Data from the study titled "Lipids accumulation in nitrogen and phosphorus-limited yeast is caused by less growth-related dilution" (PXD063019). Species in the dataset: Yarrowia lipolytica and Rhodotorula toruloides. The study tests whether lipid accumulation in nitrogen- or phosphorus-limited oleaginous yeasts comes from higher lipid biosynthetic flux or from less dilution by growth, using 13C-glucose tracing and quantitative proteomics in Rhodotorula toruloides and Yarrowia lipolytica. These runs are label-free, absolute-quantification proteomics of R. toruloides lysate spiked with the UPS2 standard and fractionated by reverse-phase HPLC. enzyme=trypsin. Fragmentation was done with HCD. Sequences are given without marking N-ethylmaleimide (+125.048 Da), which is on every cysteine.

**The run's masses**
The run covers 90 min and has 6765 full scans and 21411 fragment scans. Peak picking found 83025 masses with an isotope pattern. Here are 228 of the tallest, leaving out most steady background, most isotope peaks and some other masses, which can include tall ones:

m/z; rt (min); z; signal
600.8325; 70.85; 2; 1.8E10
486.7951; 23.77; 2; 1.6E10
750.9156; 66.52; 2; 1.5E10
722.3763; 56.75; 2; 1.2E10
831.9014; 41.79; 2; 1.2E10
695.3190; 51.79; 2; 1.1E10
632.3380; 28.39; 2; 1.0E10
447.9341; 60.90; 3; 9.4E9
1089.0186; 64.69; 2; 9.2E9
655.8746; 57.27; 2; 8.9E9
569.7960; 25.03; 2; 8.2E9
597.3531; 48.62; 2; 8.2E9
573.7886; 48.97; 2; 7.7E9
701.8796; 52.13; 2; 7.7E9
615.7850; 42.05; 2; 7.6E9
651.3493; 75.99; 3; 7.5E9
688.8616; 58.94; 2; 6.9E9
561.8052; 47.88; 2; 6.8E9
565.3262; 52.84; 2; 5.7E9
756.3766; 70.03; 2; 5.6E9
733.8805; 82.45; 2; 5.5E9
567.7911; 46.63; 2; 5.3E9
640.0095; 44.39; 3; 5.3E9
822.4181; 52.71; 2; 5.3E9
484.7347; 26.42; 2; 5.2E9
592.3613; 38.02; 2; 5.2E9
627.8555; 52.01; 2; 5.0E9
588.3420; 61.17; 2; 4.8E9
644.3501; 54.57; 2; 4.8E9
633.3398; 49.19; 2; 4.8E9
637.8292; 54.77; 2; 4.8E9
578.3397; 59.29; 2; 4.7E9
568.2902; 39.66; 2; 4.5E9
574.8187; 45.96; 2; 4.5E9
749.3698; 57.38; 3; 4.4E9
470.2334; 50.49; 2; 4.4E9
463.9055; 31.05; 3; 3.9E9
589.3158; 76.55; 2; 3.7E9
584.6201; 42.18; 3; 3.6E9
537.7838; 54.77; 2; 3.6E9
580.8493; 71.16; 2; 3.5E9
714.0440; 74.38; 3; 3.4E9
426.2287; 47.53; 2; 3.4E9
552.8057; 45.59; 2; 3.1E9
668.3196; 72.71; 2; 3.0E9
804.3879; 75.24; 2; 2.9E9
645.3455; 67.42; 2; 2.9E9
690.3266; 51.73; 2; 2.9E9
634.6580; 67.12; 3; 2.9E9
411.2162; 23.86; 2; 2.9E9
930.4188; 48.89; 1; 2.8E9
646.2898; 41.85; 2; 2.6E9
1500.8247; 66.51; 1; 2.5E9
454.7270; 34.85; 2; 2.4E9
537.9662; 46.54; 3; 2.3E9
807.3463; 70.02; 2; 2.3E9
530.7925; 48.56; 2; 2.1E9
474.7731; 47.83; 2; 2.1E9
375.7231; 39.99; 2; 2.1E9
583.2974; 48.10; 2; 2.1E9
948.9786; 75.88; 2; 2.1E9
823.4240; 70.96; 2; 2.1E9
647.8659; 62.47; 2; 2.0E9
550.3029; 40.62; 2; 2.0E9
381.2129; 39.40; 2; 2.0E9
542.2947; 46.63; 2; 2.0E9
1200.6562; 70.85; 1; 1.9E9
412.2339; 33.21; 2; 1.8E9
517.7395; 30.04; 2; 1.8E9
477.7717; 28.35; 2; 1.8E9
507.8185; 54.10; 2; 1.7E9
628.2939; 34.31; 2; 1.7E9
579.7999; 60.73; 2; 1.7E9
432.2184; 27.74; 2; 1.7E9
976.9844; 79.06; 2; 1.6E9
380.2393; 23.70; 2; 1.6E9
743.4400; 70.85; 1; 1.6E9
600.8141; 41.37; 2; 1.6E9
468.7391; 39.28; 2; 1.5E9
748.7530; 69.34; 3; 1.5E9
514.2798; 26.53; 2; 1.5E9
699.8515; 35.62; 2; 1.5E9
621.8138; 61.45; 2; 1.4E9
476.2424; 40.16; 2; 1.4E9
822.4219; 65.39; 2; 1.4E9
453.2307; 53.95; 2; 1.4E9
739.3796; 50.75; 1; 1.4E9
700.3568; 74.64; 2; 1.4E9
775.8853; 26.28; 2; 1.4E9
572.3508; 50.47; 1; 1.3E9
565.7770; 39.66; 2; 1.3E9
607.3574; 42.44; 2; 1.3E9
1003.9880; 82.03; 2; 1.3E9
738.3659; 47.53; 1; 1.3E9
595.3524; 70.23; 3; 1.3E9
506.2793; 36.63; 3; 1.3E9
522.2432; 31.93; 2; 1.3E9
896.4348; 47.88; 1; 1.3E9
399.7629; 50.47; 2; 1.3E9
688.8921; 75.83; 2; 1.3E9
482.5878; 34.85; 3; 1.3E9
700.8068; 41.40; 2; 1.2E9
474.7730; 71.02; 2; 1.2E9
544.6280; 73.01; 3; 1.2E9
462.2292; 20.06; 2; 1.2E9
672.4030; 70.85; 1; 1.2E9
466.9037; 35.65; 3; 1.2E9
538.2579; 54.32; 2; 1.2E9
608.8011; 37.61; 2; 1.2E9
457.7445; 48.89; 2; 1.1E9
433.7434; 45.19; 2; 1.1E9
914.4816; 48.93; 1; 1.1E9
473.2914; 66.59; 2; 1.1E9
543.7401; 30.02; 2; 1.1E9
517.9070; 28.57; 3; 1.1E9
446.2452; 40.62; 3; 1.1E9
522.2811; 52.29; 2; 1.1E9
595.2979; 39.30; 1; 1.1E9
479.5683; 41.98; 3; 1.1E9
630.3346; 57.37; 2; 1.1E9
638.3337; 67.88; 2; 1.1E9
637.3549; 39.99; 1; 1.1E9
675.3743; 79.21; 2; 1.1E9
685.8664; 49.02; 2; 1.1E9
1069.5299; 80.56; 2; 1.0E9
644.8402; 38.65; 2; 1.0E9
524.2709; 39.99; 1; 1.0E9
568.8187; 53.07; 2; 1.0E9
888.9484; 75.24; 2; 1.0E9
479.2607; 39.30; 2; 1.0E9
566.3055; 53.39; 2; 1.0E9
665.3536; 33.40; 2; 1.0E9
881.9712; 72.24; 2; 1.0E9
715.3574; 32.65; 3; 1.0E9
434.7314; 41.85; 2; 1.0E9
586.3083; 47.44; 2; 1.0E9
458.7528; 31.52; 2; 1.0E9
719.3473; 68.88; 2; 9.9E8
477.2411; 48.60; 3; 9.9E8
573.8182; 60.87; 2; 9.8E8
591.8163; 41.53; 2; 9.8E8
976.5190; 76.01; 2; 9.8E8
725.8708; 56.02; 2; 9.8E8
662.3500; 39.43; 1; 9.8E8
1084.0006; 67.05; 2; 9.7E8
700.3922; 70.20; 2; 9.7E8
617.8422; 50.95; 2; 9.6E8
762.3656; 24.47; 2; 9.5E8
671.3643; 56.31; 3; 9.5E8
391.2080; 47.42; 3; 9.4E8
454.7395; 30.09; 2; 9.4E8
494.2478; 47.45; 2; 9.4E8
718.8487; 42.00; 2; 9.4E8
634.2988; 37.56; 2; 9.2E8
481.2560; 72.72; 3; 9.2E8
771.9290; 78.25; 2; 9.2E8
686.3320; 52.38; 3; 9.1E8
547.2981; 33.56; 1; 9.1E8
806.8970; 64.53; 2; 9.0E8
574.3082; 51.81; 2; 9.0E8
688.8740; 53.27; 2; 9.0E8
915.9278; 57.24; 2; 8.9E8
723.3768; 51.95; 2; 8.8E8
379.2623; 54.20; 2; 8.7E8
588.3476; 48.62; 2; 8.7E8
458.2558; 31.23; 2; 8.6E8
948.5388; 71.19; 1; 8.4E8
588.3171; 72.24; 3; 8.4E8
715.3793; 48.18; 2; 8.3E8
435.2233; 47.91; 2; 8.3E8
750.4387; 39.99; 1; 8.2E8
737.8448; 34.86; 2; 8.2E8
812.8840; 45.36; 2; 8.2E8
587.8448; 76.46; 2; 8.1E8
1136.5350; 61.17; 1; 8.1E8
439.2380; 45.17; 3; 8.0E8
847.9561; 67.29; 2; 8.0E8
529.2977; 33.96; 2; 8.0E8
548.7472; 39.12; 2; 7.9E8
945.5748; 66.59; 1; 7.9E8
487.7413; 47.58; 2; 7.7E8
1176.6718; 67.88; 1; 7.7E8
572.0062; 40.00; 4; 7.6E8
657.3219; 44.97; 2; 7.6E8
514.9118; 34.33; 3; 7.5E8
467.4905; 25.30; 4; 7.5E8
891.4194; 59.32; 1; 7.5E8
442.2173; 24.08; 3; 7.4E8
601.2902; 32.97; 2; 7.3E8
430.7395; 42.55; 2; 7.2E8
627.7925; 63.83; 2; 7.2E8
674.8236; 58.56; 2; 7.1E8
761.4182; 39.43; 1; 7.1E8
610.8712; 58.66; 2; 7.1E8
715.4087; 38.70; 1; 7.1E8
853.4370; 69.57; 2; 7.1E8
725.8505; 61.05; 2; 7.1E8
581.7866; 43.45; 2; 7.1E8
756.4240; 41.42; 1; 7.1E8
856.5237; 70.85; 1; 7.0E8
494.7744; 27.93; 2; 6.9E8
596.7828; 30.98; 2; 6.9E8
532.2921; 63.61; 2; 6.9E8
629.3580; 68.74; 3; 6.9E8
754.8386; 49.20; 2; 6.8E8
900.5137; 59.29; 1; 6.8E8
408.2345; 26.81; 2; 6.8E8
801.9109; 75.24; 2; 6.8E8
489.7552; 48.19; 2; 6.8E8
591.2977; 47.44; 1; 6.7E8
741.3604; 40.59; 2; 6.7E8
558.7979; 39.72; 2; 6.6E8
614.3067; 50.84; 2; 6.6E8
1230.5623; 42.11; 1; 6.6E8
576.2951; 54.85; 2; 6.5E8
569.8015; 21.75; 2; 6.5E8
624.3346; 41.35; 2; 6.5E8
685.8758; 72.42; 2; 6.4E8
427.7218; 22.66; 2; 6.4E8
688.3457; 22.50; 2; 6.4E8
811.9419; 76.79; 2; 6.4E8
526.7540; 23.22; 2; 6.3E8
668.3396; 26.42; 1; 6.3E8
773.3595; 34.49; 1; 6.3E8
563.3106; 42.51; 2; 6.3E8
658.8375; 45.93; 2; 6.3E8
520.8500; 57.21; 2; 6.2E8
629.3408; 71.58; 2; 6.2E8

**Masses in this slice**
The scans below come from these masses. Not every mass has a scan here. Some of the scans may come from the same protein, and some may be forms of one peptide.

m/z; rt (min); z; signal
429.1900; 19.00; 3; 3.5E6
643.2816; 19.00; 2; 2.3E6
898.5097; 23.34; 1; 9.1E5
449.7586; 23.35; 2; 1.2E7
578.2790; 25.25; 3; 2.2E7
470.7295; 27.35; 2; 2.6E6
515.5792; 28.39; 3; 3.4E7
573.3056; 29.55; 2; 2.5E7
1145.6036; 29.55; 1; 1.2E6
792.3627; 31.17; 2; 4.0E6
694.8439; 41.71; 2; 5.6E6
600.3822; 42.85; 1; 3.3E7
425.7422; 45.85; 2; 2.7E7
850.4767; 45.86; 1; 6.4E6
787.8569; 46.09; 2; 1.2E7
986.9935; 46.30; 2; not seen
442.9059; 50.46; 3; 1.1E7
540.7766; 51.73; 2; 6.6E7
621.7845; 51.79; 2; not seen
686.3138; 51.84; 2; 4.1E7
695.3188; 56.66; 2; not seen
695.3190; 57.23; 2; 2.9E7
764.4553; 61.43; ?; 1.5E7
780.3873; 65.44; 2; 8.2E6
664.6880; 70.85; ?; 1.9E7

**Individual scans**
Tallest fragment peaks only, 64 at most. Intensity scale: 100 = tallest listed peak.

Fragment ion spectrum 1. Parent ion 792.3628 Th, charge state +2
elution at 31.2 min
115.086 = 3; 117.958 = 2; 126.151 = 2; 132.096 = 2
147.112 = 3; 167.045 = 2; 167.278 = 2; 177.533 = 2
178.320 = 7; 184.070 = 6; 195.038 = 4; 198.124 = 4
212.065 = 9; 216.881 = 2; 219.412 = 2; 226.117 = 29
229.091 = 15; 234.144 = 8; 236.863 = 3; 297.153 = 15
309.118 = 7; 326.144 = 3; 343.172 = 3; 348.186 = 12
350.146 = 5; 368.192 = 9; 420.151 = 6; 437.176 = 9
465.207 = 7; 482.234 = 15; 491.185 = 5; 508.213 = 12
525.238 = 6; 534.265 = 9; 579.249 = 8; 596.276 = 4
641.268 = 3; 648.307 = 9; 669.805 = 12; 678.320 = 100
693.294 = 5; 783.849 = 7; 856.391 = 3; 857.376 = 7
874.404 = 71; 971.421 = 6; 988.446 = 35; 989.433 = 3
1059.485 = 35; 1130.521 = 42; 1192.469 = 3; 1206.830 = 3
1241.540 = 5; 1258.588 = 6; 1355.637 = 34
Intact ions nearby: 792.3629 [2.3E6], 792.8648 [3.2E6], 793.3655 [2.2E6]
Best hit: NNPQAANPENWNSK
Confidence: 0.99
Ion assignments: y12^2 = 678.320, y7 = 874.404, y10 = 1130.521, y9 = 1059.485, y8 = 988.446, y12 = 1355.637, internal-PQ = 226.117, b2 = 229.091, internal-PQAAN = 482.234, internal-PQA = 297.153, b5-NH3 = 508.213, y3 = 348.186, y12-NH3^2 = 669.805, internal-PQAA = 368.192, b4-NH3 = 437.176, y4 = 534.265, y5 = 648.307, b2-NH3 = 212.065, y2 = 234.144, b6-NH3 = 579.249, b3-NH3 = 309.118, parent-NH3^2 = 783.849, y7-NH3 = 857.376, b5 = 525.238, y11 = 1258.588, y8-NH3 = 971.421, y11-NH3 = 1241.540, b7-NH3 = 693.294, internal-PQ-CO = 198.124, b6 = 596.276, internal-PENWN = 641.268, b3 = 326.144, y1 = 147.112, y7-H2O = 856.391

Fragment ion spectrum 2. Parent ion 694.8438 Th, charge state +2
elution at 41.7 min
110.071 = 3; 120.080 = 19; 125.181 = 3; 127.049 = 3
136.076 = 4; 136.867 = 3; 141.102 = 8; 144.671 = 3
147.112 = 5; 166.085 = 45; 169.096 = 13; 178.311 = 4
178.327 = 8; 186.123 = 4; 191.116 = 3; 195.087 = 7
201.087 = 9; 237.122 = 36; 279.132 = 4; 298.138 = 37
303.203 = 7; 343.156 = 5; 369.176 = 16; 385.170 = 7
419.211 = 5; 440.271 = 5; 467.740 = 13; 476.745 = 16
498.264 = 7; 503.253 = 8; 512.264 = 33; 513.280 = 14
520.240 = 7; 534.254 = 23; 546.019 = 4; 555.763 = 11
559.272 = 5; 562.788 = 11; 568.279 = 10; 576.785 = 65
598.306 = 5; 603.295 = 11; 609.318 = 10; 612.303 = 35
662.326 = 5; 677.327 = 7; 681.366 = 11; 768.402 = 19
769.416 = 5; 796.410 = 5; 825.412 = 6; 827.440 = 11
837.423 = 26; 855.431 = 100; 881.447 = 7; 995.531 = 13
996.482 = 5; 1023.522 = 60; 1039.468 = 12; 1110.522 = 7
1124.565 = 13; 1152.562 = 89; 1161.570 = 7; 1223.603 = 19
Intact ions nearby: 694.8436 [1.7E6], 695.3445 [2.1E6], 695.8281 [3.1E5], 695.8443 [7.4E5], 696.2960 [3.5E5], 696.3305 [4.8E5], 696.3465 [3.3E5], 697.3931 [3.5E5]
Best hit: INERPASSPAEAF
Confidence: 0.65
Alternative assignments: LNERPASSPAEAF (prob. 0.30)
Ion assignments for the leading candidate: b8 = 855.431, b11 = 1152.562, b11^2 = 576.785, b10 = 1023.522, y1 = 166.085, internal-PAE = 298.138, y2 = 237.122, b12^2 = 612.303, b10^2 = 512.264, b8-H2O = 837.423, y5 = 534.254, b12 = 1223.603, b7 = 768.402, Imm-F = 120.080, internal-PAEA = 369.176, b9^2 = 476.745, b4 = 513.280, a11 = 1124.565, internal-PA = 169.096, a10 = 995.531, b9-H2O^2 = 467.740, a8 = 827.440, b6 = 681.366, b12-H2O^2 = 603.295, internal-AE = 201.087, b10-H2O^2 = 503.253, internal-PA-CO = 141.102, internal-SPAE = 385.170, b8-H2O^2 = 419.211

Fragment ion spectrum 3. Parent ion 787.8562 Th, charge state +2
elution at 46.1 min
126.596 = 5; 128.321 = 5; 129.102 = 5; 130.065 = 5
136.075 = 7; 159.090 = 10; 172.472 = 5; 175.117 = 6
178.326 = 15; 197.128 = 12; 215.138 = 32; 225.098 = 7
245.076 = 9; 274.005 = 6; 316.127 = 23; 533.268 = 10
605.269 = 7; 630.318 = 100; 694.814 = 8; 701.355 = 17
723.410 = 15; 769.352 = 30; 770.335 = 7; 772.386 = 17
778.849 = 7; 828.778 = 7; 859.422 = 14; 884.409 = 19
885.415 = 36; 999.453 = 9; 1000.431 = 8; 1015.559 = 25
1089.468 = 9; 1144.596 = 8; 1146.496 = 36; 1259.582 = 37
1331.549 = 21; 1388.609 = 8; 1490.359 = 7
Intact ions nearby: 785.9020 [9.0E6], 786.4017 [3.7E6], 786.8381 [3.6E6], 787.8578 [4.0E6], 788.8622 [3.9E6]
Best hit: WELGDDSAAPPSSSR
Confidence: 0.99
Ion assignments: y6 = 630.318, y13 = 1259.582, y12 = 1146.496, b2 = 316.127, y8 = 772.386, y7 = 701.355, y9 = 859.422, Imm-W = 159.090, y5 = 533.268, y11 = 1089.468, y14^2 = 694.814, y14 = 1388.609, parent-H2O^2 = 778.849, y1 = 175.117

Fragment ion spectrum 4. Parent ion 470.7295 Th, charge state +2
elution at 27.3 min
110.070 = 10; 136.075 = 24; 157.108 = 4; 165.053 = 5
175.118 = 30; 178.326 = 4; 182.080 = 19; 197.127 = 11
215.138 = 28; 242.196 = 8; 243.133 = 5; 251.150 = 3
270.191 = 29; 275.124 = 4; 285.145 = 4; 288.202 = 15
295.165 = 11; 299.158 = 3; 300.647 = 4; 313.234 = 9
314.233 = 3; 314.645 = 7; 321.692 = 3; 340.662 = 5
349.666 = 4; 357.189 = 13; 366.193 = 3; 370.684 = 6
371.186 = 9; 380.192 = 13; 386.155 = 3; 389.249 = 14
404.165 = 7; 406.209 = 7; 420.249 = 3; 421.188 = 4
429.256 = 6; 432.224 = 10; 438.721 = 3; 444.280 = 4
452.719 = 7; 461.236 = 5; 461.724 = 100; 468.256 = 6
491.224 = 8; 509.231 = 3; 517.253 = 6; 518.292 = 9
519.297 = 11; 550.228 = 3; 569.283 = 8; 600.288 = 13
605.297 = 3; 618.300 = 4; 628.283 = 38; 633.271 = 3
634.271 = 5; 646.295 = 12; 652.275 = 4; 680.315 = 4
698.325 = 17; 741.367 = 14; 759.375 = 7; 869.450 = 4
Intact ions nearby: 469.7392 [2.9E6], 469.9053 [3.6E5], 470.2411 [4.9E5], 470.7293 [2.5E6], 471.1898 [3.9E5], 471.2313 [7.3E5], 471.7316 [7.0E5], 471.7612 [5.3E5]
Best hit: ELEHHLY
Confidence: 0.99
Ion assignments: parent-H2O^2 = 461.724, b5-H2O = 628.283, a2 = 215.138, Imm-Y = 136.075, y1 = 182.080, y5 = 698.325, b6-H2O = 741.367, b6^2 = 380.192, b5 = 646.295, y2 = 295.165, Imm-H = 110.070, y3 = 432.224, b6-H2O^2 = 371.186, y4 = 569.283, b4-H2O = 491.224, internal-EHH = 404.165, b6 = 759.375, b5-H2O^2 = 314.645, y6^2 = 406.209, internal-LEHH = 517.253, y5-H2O^2 = 340.662, b2 = 243.133, internal-HH = 275.124, y5-H2O = 680.315, y5^2 = 349.666, y4^2 = 285.145, a5 = 618.300, internal-HL = 251.150, internal-EHH-H2O = 386.155, b4 = 509.231

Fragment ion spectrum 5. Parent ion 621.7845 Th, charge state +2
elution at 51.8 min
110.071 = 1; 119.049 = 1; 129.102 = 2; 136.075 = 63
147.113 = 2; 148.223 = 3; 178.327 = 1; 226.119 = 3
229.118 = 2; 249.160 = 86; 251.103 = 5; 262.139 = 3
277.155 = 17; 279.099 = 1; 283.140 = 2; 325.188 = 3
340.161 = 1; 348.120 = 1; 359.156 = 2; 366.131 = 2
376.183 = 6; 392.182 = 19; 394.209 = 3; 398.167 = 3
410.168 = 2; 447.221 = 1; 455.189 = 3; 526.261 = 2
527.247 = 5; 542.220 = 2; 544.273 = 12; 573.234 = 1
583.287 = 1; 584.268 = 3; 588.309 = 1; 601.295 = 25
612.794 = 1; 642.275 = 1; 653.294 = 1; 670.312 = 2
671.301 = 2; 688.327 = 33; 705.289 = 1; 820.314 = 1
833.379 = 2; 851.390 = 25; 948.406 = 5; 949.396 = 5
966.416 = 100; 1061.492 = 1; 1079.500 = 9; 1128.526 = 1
Best hit: YIDYSGPANDK
Confidence: 0.99
Ion assignments: y9 = 966.416, a2 = 249.160, Imm-Y = 136.075, y7 = 688.327, y8 = 851.390, y6 = 601.295, b3 = 392.182, b2 = 277.155, y5 = 544.273, y10 = 1079.500, y3 = 376.183, y5-NH3 = 527.247, y9-H2O = 948.406, y9-NH3 = 949.396, internal-YS = 251.103, internal-GPA = 226.119, internal-PAND = 398.167, y6-NH3 = 584.268, y2 = 262.139, y7-NH3 = 671.301, y3-NH3 = 359.156, internal-PAN = 283.140, internal-ID = 229.118, y8-H2O = 833.379, internal-DYS = 366.131, y7-H2O = 670.312, y1-H2O = 129.102, y5-H2O = 526.261, y1 = 147.113, internal-GPAN = 340.161, y4 = 447.221, y6-H2O = 583.287, internal-DYS-H2O = 348.120, internal-DY = 279.099, b5 = 642.275, y10-H2O = 1061.492

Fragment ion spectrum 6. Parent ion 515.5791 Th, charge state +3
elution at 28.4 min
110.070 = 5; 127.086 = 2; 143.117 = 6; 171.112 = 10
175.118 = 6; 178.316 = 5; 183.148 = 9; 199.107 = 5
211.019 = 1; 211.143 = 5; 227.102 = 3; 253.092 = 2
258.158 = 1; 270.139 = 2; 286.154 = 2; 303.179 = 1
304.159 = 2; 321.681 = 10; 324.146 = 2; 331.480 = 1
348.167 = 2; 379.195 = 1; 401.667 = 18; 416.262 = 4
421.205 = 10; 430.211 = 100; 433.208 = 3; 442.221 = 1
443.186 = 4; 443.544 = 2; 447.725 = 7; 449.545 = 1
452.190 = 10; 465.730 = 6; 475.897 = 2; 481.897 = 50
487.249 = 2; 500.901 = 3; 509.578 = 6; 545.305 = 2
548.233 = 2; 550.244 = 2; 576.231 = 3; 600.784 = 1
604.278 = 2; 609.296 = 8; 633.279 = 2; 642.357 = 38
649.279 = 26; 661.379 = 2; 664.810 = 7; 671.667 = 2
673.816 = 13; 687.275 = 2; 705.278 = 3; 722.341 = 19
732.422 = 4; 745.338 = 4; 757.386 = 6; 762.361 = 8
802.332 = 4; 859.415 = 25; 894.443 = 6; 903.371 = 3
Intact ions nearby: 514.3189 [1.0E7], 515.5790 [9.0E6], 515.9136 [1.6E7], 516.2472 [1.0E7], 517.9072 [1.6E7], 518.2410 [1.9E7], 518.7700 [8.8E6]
Best hit: TPEWHHDPELQR
Confidence: 0.99
Ion assignments: y11^3 = 481.897, y5 = 642.357, y11^2 = 722.341, y10^2 = 673.816, b7^2 = 452.190, a2 = 171.112, y5^2 = 321.681, y9^2 = 609.296, y10-H2O^2 = 664.810, y7^2 = 447.725, parent-H2O^3 = 509.578, y7 = 894.443, y6 = 757.386, y1 = 175.118, Imm-H = 110.070, b2 = 199.107, internal-PEWHHD = 802.332, b7-H2O^2 = 443.186, y3 = 416.262, internal-WHHD = 576.231, b7 = 903.371, y4 = 545.305, b5-H2O = 633.279, y2-NH3 = 286.154, internal-PEWH = 550.244, y2 = 303.179, y10^3 = 449.545, y6^2 = 379.195, y9-NH3^2 = 600.784
Probably mixed in: VAPLTDEER (2+), giving y2 = 304.159, y4 = 548.233, y5 = 649.279, y6 = 762.361, y7 = 859.415

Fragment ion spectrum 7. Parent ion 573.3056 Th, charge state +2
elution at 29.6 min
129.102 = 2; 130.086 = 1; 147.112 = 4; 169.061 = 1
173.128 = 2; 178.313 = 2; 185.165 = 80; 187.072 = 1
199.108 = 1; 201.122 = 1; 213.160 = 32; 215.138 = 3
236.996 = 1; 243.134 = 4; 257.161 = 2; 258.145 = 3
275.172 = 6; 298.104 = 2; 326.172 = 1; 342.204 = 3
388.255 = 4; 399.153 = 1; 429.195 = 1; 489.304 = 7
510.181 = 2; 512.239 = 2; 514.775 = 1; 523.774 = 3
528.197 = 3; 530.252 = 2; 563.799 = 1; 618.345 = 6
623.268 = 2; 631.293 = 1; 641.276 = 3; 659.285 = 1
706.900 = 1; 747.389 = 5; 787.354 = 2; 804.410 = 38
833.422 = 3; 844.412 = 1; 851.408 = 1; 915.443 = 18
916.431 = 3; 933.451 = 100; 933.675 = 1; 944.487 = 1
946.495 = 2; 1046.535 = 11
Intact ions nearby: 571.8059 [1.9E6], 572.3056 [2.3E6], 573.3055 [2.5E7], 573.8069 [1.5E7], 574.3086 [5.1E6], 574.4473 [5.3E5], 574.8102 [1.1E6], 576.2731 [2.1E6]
Best hit: VIEGEETLQK
Confidence: 0.99
Ion assignments: y8 = 933.451, a2 = 185.165, y7 = 804.410, b2 = 213.160, y8-H2O = 915.443, y9 = 1046.535, y4 = 489.304, y2 = 275.172, y5 = 618.345, y6 = 747.389, y3 = 388.255, y1 = 147.112, internal-IE = 243.134, y8-NH3 = 916.431, y9^2 = 523.774, b3 = 342.204, y2-NH3 = 258.145, internal-TL = 215.138, y2-H2O = 257.161, y1-H2O = 129.102, internal-EG-H2O = 169.061, y1-NH3 = 130.086, internal-IEGE = 429.195, internal-EG = 187.072

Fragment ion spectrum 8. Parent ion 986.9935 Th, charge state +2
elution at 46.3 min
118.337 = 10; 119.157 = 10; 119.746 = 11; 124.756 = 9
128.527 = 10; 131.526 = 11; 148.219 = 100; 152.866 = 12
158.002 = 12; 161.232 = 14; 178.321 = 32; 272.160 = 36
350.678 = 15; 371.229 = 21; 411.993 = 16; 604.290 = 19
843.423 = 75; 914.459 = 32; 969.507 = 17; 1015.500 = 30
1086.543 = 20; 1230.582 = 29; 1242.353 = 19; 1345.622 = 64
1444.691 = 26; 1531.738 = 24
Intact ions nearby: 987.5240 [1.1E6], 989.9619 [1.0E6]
Best hit: TAVVASVDGSATAPAAGGVDEK
Confidence: 0.99
Ion assignments: y9 = 843.423, y15 = 1345.622, b3 = 272.160, y10 = 914.459, y11 = 1015.500, y14 = 1230.582, y16 = 1444.691, y17 = 1531.738, b4 = 371.229, y12 = 1086.543, y6 = 604.290

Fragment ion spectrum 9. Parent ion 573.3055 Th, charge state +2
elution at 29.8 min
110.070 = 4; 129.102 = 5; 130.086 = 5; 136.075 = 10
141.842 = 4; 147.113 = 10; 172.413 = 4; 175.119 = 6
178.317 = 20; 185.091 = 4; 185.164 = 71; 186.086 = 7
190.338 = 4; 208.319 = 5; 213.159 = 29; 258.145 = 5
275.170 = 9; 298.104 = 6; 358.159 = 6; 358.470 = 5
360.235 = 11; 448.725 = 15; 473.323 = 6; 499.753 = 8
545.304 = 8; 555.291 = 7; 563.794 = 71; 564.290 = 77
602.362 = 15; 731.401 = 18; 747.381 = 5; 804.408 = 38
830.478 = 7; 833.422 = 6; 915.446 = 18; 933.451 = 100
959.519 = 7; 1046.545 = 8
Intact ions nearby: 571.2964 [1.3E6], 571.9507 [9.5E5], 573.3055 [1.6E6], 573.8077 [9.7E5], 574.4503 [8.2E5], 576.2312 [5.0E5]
Same precursor as scan 7 and at about the same time. Shared peaks include scan 7's b2, y1, y2, y6, y7, y8 and y9.
Best hit: VIEGEETLQK
Confidence: 0.99
Ion assignments: y8 = 933.451, a2 = 185.164, y7 = 804.408, b2 = 213.159, y8-H2O = 915.446, y1 = 147.113, y2 = 275.170, y9 = 1046.545, y6 = 747.381, y1-NH3 = 130.086, y2-NH3 = 258.145, y1-H2O = 129.102

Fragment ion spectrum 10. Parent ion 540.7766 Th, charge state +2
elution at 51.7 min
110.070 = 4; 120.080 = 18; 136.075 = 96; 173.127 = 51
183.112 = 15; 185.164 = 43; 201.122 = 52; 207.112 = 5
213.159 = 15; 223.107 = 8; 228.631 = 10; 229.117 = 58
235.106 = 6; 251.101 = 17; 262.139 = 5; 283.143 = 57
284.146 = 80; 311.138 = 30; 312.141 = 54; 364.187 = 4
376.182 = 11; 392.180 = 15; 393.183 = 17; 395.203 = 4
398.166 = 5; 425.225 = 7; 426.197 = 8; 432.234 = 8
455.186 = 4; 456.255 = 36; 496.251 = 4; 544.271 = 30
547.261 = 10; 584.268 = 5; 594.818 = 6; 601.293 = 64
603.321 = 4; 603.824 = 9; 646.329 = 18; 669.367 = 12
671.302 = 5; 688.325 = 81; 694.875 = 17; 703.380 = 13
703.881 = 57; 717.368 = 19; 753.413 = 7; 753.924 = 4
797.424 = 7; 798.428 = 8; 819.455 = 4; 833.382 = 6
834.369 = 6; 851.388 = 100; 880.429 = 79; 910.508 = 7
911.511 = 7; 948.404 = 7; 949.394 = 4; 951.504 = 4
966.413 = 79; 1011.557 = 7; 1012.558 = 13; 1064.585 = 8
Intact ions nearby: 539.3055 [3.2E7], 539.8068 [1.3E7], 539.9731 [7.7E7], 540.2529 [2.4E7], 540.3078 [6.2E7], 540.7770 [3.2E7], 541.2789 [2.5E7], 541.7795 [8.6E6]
Best hit: TVYAVDWAR
Confidence: 0.99
Ion assignments: Imm-Y = 136.075, y7 = 880.429, b2 = 201.122, a2 = 173.127, y6 = 717.368, y5 = 646.329, b2-H2O = 183.112, y4 = 547.261, y3 = 432.234, b3 = 364.187
Probably mixed in: LVSLGHTLQGGVPSPR (3+), giving b2 = 213.159, y4 = 456.255, y7 = 669.367, y8 = 797.424, y9 = 910.508, y10 = 1011.557

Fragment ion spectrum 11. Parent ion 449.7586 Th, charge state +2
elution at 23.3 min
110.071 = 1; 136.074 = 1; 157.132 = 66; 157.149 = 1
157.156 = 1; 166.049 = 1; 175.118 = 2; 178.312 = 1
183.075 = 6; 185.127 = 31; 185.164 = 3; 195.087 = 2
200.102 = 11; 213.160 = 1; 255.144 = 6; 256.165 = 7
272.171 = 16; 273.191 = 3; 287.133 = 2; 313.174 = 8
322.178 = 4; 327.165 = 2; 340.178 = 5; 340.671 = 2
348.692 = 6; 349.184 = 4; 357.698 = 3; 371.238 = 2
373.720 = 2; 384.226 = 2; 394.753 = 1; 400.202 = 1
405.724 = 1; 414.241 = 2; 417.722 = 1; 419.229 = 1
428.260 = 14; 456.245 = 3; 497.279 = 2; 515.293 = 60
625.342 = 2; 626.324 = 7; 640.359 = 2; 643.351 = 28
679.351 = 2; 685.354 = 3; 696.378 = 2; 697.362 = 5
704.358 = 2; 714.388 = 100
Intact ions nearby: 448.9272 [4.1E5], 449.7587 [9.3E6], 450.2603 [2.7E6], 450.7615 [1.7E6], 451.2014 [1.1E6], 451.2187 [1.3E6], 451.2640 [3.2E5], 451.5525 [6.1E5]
Best hit: AIAQSGVPR
Confidence: 0.99
Ion assignments: y7 = 714.388, a2 = 157.132, y5 = 515.293, b2 = 185.127, y6 = 643.351, y2 = 272.171, y4 = 428.260, internal-AQ = 200.102, y6-H2O^2 = 313.174, b3 = 256.165, y6-NH3 = 626.324, y2-NH3 = 255.144, y7-H2O^2 = 348.692, y7-NH3 = 697.362, y6^2 = 322.178, y7-NH3^2 = 349.184, y7^2 = 357.698, y7-H2O = 696.378, y6-H2O = 625.342, internal-AQS = 287.133, y1 = 175.118, y3 = 371.238, y8^2 = 414.241, b4 = 384.226, y5-H2O = 497.279, y8-NH3^2 = 405.724

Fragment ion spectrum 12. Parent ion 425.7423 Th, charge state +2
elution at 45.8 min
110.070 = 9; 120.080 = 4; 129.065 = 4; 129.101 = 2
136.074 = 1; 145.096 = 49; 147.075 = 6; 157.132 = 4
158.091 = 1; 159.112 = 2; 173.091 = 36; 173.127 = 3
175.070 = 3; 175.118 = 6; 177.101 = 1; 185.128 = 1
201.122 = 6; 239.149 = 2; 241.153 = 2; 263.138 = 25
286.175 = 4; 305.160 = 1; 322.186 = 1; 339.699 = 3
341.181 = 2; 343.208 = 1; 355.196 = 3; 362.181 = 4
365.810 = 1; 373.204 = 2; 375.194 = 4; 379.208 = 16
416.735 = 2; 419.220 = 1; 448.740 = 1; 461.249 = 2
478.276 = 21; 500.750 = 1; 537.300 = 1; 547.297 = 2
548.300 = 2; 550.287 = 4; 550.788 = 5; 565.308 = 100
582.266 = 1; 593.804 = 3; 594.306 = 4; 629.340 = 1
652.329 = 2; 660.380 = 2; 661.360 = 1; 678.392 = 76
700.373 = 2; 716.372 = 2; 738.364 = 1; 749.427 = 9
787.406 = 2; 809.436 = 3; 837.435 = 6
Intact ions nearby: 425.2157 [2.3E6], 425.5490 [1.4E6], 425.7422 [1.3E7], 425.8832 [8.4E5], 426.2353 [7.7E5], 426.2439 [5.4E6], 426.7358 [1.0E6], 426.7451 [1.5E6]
Best hit: TAISVGFR
Confidence: 0.99
Ion assignments: y5 = 565.308, y6 = 678.392, a2 = 145.096, b2 = 173.091, y4 = 478.276, y3 = 379.208, y7 = 749.427, y1 = 175.118, internal-IS = 201.122, y3-NH3 = 362.181, Imm-F = 120.080, internal-AI-CO = 157.132, b3 = 286.175, internal-IS-CO = 173.127, y6^2 = 339.699, b4-H2O = 355.196, y6-H2O = 660.380, y5-H2O = 547.297, parent-H2O^2 = 416.735, b4 = 373.204, y4-NH3 = 461.249, y2 = 322.186, y2-NH3 = 305.160, y1-NH3 = 158.091, internal-AI = 185.128, y6-NH3 = 661.360

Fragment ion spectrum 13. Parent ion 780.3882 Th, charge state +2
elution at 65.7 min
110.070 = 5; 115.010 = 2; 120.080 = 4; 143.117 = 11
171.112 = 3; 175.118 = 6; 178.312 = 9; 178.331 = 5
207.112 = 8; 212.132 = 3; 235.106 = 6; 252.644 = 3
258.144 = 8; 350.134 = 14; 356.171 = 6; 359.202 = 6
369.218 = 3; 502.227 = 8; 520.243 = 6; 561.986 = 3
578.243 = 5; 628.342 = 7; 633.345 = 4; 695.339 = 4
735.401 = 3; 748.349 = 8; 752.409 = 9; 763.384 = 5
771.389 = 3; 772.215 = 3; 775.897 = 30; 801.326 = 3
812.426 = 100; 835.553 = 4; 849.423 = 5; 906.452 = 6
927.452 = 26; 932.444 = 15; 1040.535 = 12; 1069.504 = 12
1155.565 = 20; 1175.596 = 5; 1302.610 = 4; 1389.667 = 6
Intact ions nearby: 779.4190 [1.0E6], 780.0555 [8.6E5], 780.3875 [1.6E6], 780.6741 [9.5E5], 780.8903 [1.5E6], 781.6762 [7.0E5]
Best hit: GISFDLDPSPATSPR
Confidence: 0.99
Ion assignments: y8 = 812.426, y9 = 927.452, y11 = 1155.565, b9 = 932.444, internal-SFD = 350.134, y10 = 1040.535, a2 = 143.117, b5-H2O = 502.227, b3 = 258.144, b7 = 748.349, internal-SF-CO = 207.112, y6 = 628.342, b5 = 520.243, y13 = 1389.667, y3 = 359.202, internal-SF = 235.106, y1 = 175.118, Imm-F = 120.080, y12 = 1302.610, y13^2 = 695.339, parent-H2O^2 = 771.389, b2 = 171.112

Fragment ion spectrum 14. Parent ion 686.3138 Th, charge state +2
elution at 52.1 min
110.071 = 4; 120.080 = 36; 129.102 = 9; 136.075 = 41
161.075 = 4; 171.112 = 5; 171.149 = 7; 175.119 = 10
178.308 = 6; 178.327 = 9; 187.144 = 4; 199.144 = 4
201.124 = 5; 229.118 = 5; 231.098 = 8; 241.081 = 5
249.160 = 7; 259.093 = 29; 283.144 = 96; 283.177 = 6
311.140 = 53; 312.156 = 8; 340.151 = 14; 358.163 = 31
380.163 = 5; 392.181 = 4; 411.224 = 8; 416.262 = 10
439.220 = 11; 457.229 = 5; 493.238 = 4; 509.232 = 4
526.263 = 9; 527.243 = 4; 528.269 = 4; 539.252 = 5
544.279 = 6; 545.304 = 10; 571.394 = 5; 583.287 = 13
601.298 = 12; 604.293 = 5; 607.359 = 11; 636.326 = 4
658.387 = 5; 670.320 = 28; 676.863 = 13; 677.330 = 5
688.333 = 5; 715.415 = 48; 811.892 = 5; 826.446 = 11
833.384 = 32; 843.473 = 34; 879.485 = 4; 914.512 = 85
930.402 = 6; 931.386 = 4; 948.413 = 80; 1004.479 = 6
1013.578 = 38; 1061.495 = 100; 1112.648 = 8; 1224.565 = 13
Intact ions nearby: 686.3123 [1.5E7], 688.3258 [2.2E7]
Best hit: unidentified

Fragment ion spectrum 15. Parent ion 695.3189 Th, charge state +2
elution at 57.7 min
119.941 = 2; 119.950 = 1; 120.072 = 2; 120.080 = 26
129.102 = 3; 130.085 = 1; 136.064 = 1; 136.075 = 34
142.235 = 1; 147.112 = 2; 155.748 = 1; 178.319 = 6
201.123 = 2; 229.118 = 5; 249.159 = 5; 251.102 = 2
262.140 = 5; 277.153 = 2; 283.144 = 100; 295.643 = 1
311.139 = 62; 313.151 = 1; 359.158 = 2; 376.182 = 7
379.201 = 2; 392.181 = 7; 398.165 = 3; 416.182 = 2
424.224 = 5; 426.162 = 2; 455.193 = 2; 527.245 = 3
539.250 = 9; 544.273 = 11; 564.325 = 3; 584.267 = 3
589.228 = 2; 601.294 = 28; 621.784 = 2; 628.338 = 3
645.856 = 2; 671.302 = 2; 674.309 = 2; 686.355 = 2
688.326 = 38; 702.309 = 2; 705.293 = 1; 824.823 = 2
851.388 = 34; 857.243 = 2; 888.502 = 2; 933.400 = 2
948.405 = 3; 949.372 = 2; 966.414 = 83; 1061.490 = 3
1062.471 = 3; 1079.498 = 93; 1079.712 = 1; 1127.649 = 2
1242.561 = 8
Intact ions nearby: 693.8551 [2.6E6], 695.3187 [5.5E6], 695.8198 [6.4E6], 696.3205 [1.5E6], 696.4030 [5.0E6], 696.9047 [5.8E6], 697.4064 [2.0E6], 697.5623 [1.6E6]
Relative to scan 5, this peptide measures about 147.07 Da heavier. Shared peaks include that scan's y2, y3, y5, y6, y7, y8, y9 and y10. Moved by the same mass: that scan's b2 to 424.224 (b3 here), b3 to 539.250 (b4 here).
Best hit: FYIDYSGPANDK
Confidence: 0.99
Ion assignments: a2 = 283.144, y10 = 1079.498, y9 = 966.414, b2 = 311.139, y7 = 688.326, Imm-Y = 136.075, y8 = 851.388, y6 = 601.294, Imm-F = 120.080, y5 = 544.273, b4 = 539.250, y11 = 1242.561, internal-YID = 392.181, y3 = 376.182, internal-ID = 229.118, internal-YI-CO = 249.159, b3 = 424.224, y2 = 262.140, internal-PAND = 398.165, y5-NH3 = 527.245, y10-H2O = 1061.490, y6-NH3 = 584.267, y1-H2O = 129.102, y10-NH3 = 1062.471, y9-H2O = 948.405, y1 = 147.112, y7-NH3 = 671.302, y3-NH3 = 359.158, y11^2 = 621.784, internal-YS = 251.102, b5 = 702.309, internal-ID-CO = 201.123, internal-YI = 277.153, internal-SGPA = 313.151, y1-NH3 = 130.085

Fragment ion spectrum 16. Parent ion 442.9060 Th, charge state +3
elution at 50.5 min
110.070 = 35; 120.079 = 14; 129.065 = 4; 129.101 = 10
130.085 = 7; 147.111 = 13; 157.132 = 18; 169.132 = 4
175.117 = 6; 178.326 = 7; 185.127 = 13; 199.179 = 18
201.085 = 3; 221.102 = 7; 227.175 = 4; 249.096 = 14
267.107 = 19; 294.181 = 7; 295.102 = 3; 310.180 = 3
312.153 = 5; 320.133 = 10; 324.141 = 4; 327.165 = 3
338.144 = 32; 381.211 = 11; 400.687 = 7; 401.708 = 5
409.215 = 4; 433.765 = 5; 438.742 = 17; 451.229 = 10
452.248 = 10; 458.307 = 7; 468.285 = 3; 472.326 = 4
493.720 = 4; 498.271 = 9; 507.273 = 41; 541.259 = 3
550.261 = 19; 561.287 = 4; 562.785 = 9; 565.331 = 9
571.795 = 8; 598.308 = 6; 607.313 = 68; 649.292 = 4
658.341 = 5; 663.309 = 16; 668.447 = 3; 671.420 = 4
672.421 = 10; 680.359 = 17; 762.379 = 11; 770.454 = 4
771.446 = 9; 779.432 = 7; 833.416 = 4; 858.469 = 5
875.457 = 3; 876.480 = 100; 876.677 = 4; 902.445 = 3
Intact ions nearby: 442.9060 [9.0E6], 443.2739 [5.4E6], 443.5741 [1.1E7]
Best hit: LAEHPVDLASFK
Confidence: 0.99
Ion assignments: y8 = 876.480, y11^2 = 607.313, y9^2 = 507.273, Imm-H = 110.070, internal-AEH = 338.144, internal-EH = 267.107, a2 = 157.132, y6 = 680.359, y8^2 = 438.742, internal-EH-H2O = 249.096, Imm-F = 120.079, b2 = 185.127, y1 = 147.111, b7 = 762.379, y3 = 381.211, y4 = 452.248, y1-H2O = 129.101, b4 = 451.229, internal-AEH-H2O = 320.133, y9-H2O^2 = 498.271, y5 = 565.331, y10-H2O^2 = 562.785, y10^2 = 571.795, y1-NH3 = 130.085, y2 = 294.181, y7 = 779.432, y11-H2O^2 = 598.308, y8-H2O = 858.469, internal-PVD = 312.153, internal-AE = 201.085, b8 = 875.457

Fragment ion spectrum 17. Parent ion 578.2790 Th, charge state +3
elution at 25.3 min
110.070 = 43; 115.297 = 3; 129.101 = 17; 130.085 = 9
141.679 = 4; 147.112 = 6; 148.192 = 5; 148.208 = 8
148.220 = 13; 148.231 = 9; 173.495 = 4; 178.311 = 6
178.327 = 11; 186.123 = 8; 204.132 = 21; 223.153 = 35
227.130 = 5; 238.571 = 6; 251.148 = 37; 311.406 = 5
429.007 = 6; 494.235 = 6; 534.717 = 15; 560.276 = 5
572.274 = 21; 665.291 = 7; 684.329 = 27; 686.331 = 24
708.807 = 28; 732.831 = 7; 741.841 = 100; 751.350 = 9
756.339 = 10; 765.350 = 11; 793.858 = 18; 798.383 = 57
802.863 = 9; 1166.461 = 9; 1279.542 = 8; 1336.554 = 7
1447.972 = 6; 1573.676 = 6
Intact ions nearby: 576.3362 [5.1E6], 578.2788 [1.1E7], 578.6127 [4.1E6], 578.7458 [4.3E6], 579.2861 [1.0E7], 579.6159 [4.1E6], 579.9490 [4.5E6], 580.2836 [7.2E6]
Best hit: HLDGAESYRNEGSLGK
Confidence: 0.99
Ion assignments: y14^2 = 741.841, y15^2 = 798.383, Imm-H = 110.070, b2 = 251.148, a2 = 223.153, b13^2 = 708.807, y13^2 = 684.329, y2 = 204.132, parent-H2O^3 = 572.274, b15^2 = 793.858, y1-H2O = 129.101, b14^2 = 765.350, b14-H2O^2 = 756.339, y1-NH3 = 130.085, y2-H2O = 186.123, b12^2 = 665.291, y14-H2O^2 = 732.831, y1 = 147.112, b5 = 494.235

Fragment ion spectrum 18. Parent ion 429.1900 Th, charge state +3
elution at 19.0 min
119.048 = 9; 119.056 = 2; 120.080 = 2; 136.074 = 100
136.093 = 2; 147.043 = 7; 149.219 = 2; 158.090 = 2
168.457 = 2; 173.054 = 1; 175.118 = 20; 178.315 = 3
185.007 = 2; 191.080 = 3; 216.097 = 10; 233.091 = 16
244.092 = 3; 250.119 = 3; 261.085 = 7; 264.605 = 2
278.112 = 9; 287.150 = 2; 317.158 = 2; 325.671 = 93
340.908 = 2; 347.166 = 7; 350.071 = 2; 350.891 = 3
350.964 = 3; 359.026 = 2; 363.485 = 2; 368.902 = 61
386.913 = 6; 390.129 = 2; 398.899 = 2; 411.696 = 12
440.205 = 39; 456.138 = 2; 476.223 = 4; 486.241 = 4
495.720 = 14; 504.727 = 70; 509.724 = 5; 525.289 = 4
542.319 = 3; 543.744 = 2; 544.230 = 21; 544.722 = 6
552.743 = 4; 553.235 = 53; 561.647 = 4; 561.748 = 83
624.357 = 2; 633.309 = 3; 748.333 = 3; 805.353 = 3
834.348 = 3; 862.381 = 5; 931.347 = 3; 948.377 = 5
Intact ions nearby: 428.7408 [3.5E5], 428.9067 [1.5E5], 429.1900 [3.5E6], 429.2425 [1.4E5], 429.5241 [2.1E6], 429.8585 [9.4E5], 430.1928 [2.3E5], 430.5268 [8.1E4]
Best hit: YNEGGDFRGDR
Confidence: 0.98
Ion assignments: Imm-Y = 136.074, y5^2 = 325.671, y10^2 = 561.748, y9^2 = 504.727, y10-NH3^2 = 553.235, y8^2 = 440.205, y1 = 175.118, y9-H2O^2 = 495.720, y7^2 = 411.696, internal-NE-CO = 216.097, b2 = 278.112, y3 = 347.166, b2-NH3 = 261.085, y8-NH3 = 862.381, y10-H2O^2 = 552.743, internal-GDFR = 476.223, y4-NH3 = 486.241, y5-NH3 = 633.309, a2 = 250.119, y7-NH3 = 805.353, y6-NH3 = 748.333, internal-NE = 244.092, y5-NH3^2 = 317.158, b3-NH3 = 390.129, Imm-F = 120.080, y1-NH3 = 158.090, internal-GD = 173.054

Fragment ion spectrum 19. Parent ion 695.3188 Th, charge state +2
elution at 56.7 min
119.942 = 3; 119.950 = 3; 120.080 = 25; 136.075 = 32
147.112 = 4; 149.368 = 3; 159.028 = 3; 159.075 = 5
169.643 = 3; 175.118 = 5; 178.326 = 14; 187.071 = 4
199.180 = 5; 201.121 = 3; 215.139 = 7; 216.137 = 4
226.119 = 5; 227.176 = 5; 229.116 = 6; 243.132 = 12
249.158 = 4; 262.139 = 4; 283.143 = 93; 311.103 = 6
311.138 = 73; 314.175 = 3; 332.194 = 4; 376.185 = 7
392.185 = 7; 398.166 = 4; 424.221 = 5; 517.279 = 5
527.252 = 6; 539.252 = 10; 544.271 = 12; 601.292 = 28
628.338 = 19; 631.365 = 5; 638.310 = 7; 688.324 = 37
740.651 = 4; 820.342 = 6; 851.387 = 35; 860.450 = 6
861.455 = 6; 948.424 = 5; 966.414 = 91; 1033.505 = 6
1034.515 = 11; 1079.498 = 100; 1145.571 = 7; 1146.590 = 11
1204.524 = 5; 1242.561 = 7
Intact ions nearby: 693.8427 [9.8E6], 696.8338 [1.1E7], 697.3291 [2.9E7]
The same precursor as scan 15. Recurring here: that scan's y3, y5, y6, y7, y8, y9, y10 and y11.
Best hit: FYIDYSGPANDK
Confidence: 0.99
Ion assignments: y10 = 1079.498, a2 = 283.143, y9 = 966.414, b2 = 311.138, y7 = 688.324, y8 = 851.387, Imm-Y = 136.075, y6 = 601.292, Imm-F = 120.080, y5 = 544.271, b4 = 539.252, y11 = 1242.561, y3 = 376.185, internal-ID = 229.116, internal-GPA = 226.119, b3 = 424.221, y2 = 262.139, y1 = 147.112, internal-PAND = 398.166, internal-ID-CO = 201.121

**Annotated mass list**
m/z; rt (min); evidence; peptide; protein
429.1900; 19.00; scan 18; YNEGGDFRGDR; BY PROTMAP: gi|472584583|gb|EMS22169.1| integral membrane DUF1751 family protein [Rhodosporidium toruloides NP11] gi|647399311|emb|CDR43895.1| RHTO0S08e07624g1_1 [Rhodosporidium toruloides] (A0A0K3CE05)
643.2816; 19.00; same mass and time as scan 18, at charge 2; YNEGGDFRGDR; BY PROTMAP: gi|472584583|gb|EMS22169.1| integral membrane DUF1751 family protein [Rhodosporidium toruloides NP11] gi|647399311|emb|CDR43895.1| RHTO0S08e07624g1_1 [Rhodosporidium toruloides] (A0A0K3CE05)
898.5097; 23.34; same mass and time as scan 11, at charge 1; AIAQSGVPR; BY PROTMAP: gi|472587808|gb|EMS25304.1| indole-3-acetaldehyde reductase (NADPH) [Rhodosporidium toruloides NP11] gi|647398869|emb|CDR43119.1| RHTO0S07e08504g1_1 [Rhodosporidium toruloides] (A0A0K3CGF4)
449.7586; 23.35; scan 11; AIAQSGVPR; BY PROTMAP: gi|472587808|gb|EMS25304.1| indole-3-acetaldehyde reductase (NADPH) [Rhodosporidium toruloides NP11] gi|647398869|emb|CDR43119.1| RHTO0S07e08504g1_1 [Rhodosporidium toruloides] (A0A0K3CGF4)
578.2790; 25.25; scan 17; HLDGAESYRNEGSLGK; BY PROTMAP: gi|472587808|gb|EMS25304.1| indole-3-acetaldehyde reductase (NADPH) [Rhodosporidium toruloides NP11] gi|647398869|emb|CDR43119.1| RHTO0S07e08504g1_1 [Rhodosporidium toruloides] (A0A0K3CGF4)
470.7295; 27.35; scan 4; ELEHHLY; Helicase C-terminal domain-containing protein (A0A2S9ZWD9)
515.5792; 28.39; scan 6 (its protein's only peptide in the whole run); TPEWHHDPELQR; Formin binding protein (A0A511KDQ1) (rests on one peptide)
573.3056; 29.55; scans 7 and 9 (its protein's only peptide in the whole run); VIEGEETLQK; Peptidyl-prolyl cis-trans isomerase (A0A0K3CA44) (rests on one peptide)
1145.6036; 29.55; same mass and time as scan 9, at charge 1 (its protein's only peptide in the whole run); VIEGEETLQK; Peptidyl-prolyl cis-trans isomerase (A0A0K3CA44) (rests on one peptide)
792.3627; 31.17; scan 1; NNPQAANPENWNSK; Helicase C-terminal domain-containing protein (A0A2S9ZWD9)
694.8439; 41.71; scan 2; INERPASSPAEAF (I or L uncertain); Helicase C-terminal domain-containing protein (A0A2S9ZWD9)
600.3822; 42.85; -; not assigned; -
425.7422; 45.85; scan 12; TAISVGFR; BY PROTMAP: gi|472587808|gb|EMS25304.1| indole-3-acetaldehyde reductase (NADPH) [Rhodosporidium toruloides NP11] gi|647398869|emb|CDR43119.1| RHTO0S07e08504g1_1 [Rhodosporidium toruloides] (A0A0K3CGF4)
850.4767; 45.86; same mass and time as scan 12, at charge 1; TAISVGFR; BY PROTMAP: gi|472587808|gb|EMS25304.1| indole-3-acetaldehyde reductase (NADPH) [Rhodosporidium toruloides NP11] gi|647398869|emb|CDR43119.1| RHTO0S07e08504g1_1 [Rhodosporidium toruloides] (A0A0K3CGF4)
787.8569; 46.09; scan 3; WELGDDSAAPPSSSR; Uncharacterized protein (A0A0K3C9Q4)
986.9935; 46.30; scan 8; TAVVASVDGSATAPAAGGVDEK; BY PROTMAP: gi|472584583|gb|EMS22169.1| integral membrane DUF1751 family protein [Rhodosporidium toruloides NP11] gi|647399311|emb|CDR43895.1| RHTO0S08e07624g1_1 [Rhodosporidium toruloides] (A0A0K3CE05)
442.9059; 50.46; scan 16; LAEHPVDLASFK; Helicase C-terminal domain-containing protein (A0A2S9ZWD9)
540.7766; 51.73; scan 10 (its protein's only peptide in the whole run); TVYAVDWAR; Probable cytosolic iron-sulfur protein assembly protein 1 (A0A0K3C8P4) (rests on one peptide)
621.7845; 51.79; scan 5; YIDYSGPANDK; 60S ribosomal protein l22 (A0A0K3CLS2)
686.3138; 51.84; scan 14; not assigned; -
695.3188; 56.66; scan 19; FYIDYSGPANDK; 60S ribosomal protein l22 (A0A0K3CLS2)
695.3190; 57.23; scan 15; FYIDYSGPANDK; 60S ribosomal protein l22 (A0A0K3CLS2)
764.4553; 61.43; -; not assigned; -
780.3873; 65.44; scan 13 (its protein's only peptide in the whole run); GISFDLDPSPATSPR; STE/STE20/FRAY protein kinase (A0A0K3C7S2) (rests on one peptide)
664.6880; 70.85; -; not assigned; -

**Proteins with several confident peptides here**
- Scans 1, 2, 4 and 16: 4 peptides of Helicase C-terminal domain-containing protein (AAT19DRAFT_11718, A0A2S9ZWD9). These scans cover residues 275-287, 534-545, 1087-1100 and 1522-1528 of its 2424 residues.
- Scans 5, 15 and 19: 2 peptides of 60S ribosomal protein l22 (FGENESH: predicted gene_7.402, A0A0K3CLS2). These scans cover residues 21-32 of its 127 residues.
- Scans 8 and 18: 2 peptides of BY PROTMAP: gi|472584583|gb|EMS22169.1| integral membrane DUF1751 family protein [Rhodosporidium toruloides NP11] gi|647399311|emb|CDR43895.1| RHTO0S08e07624g1_1 [Rhodosporidium toruloides] (FGENESH: predicted gene_5.569, A0A0K3CE05). These scans cover residues 222-232 and 342-363 of its 365 residues.
- Scans 11, 12 and 17: 3 peptides of BY PROTMAP: gi|472587808|gb|EMS25304.1| indole-3-acetaldehyde reductase (NADPH) [Rhodosporidium toruloides NP11] gi|647398869|emb|CDR43119.1| RHTO0S07e08504g1_1 [Rhodosporidium toruloides] (FGENESH: predicted gene_7.284, A0A0K3CGF4). These scans cover residues 40-72 of its 300 residues.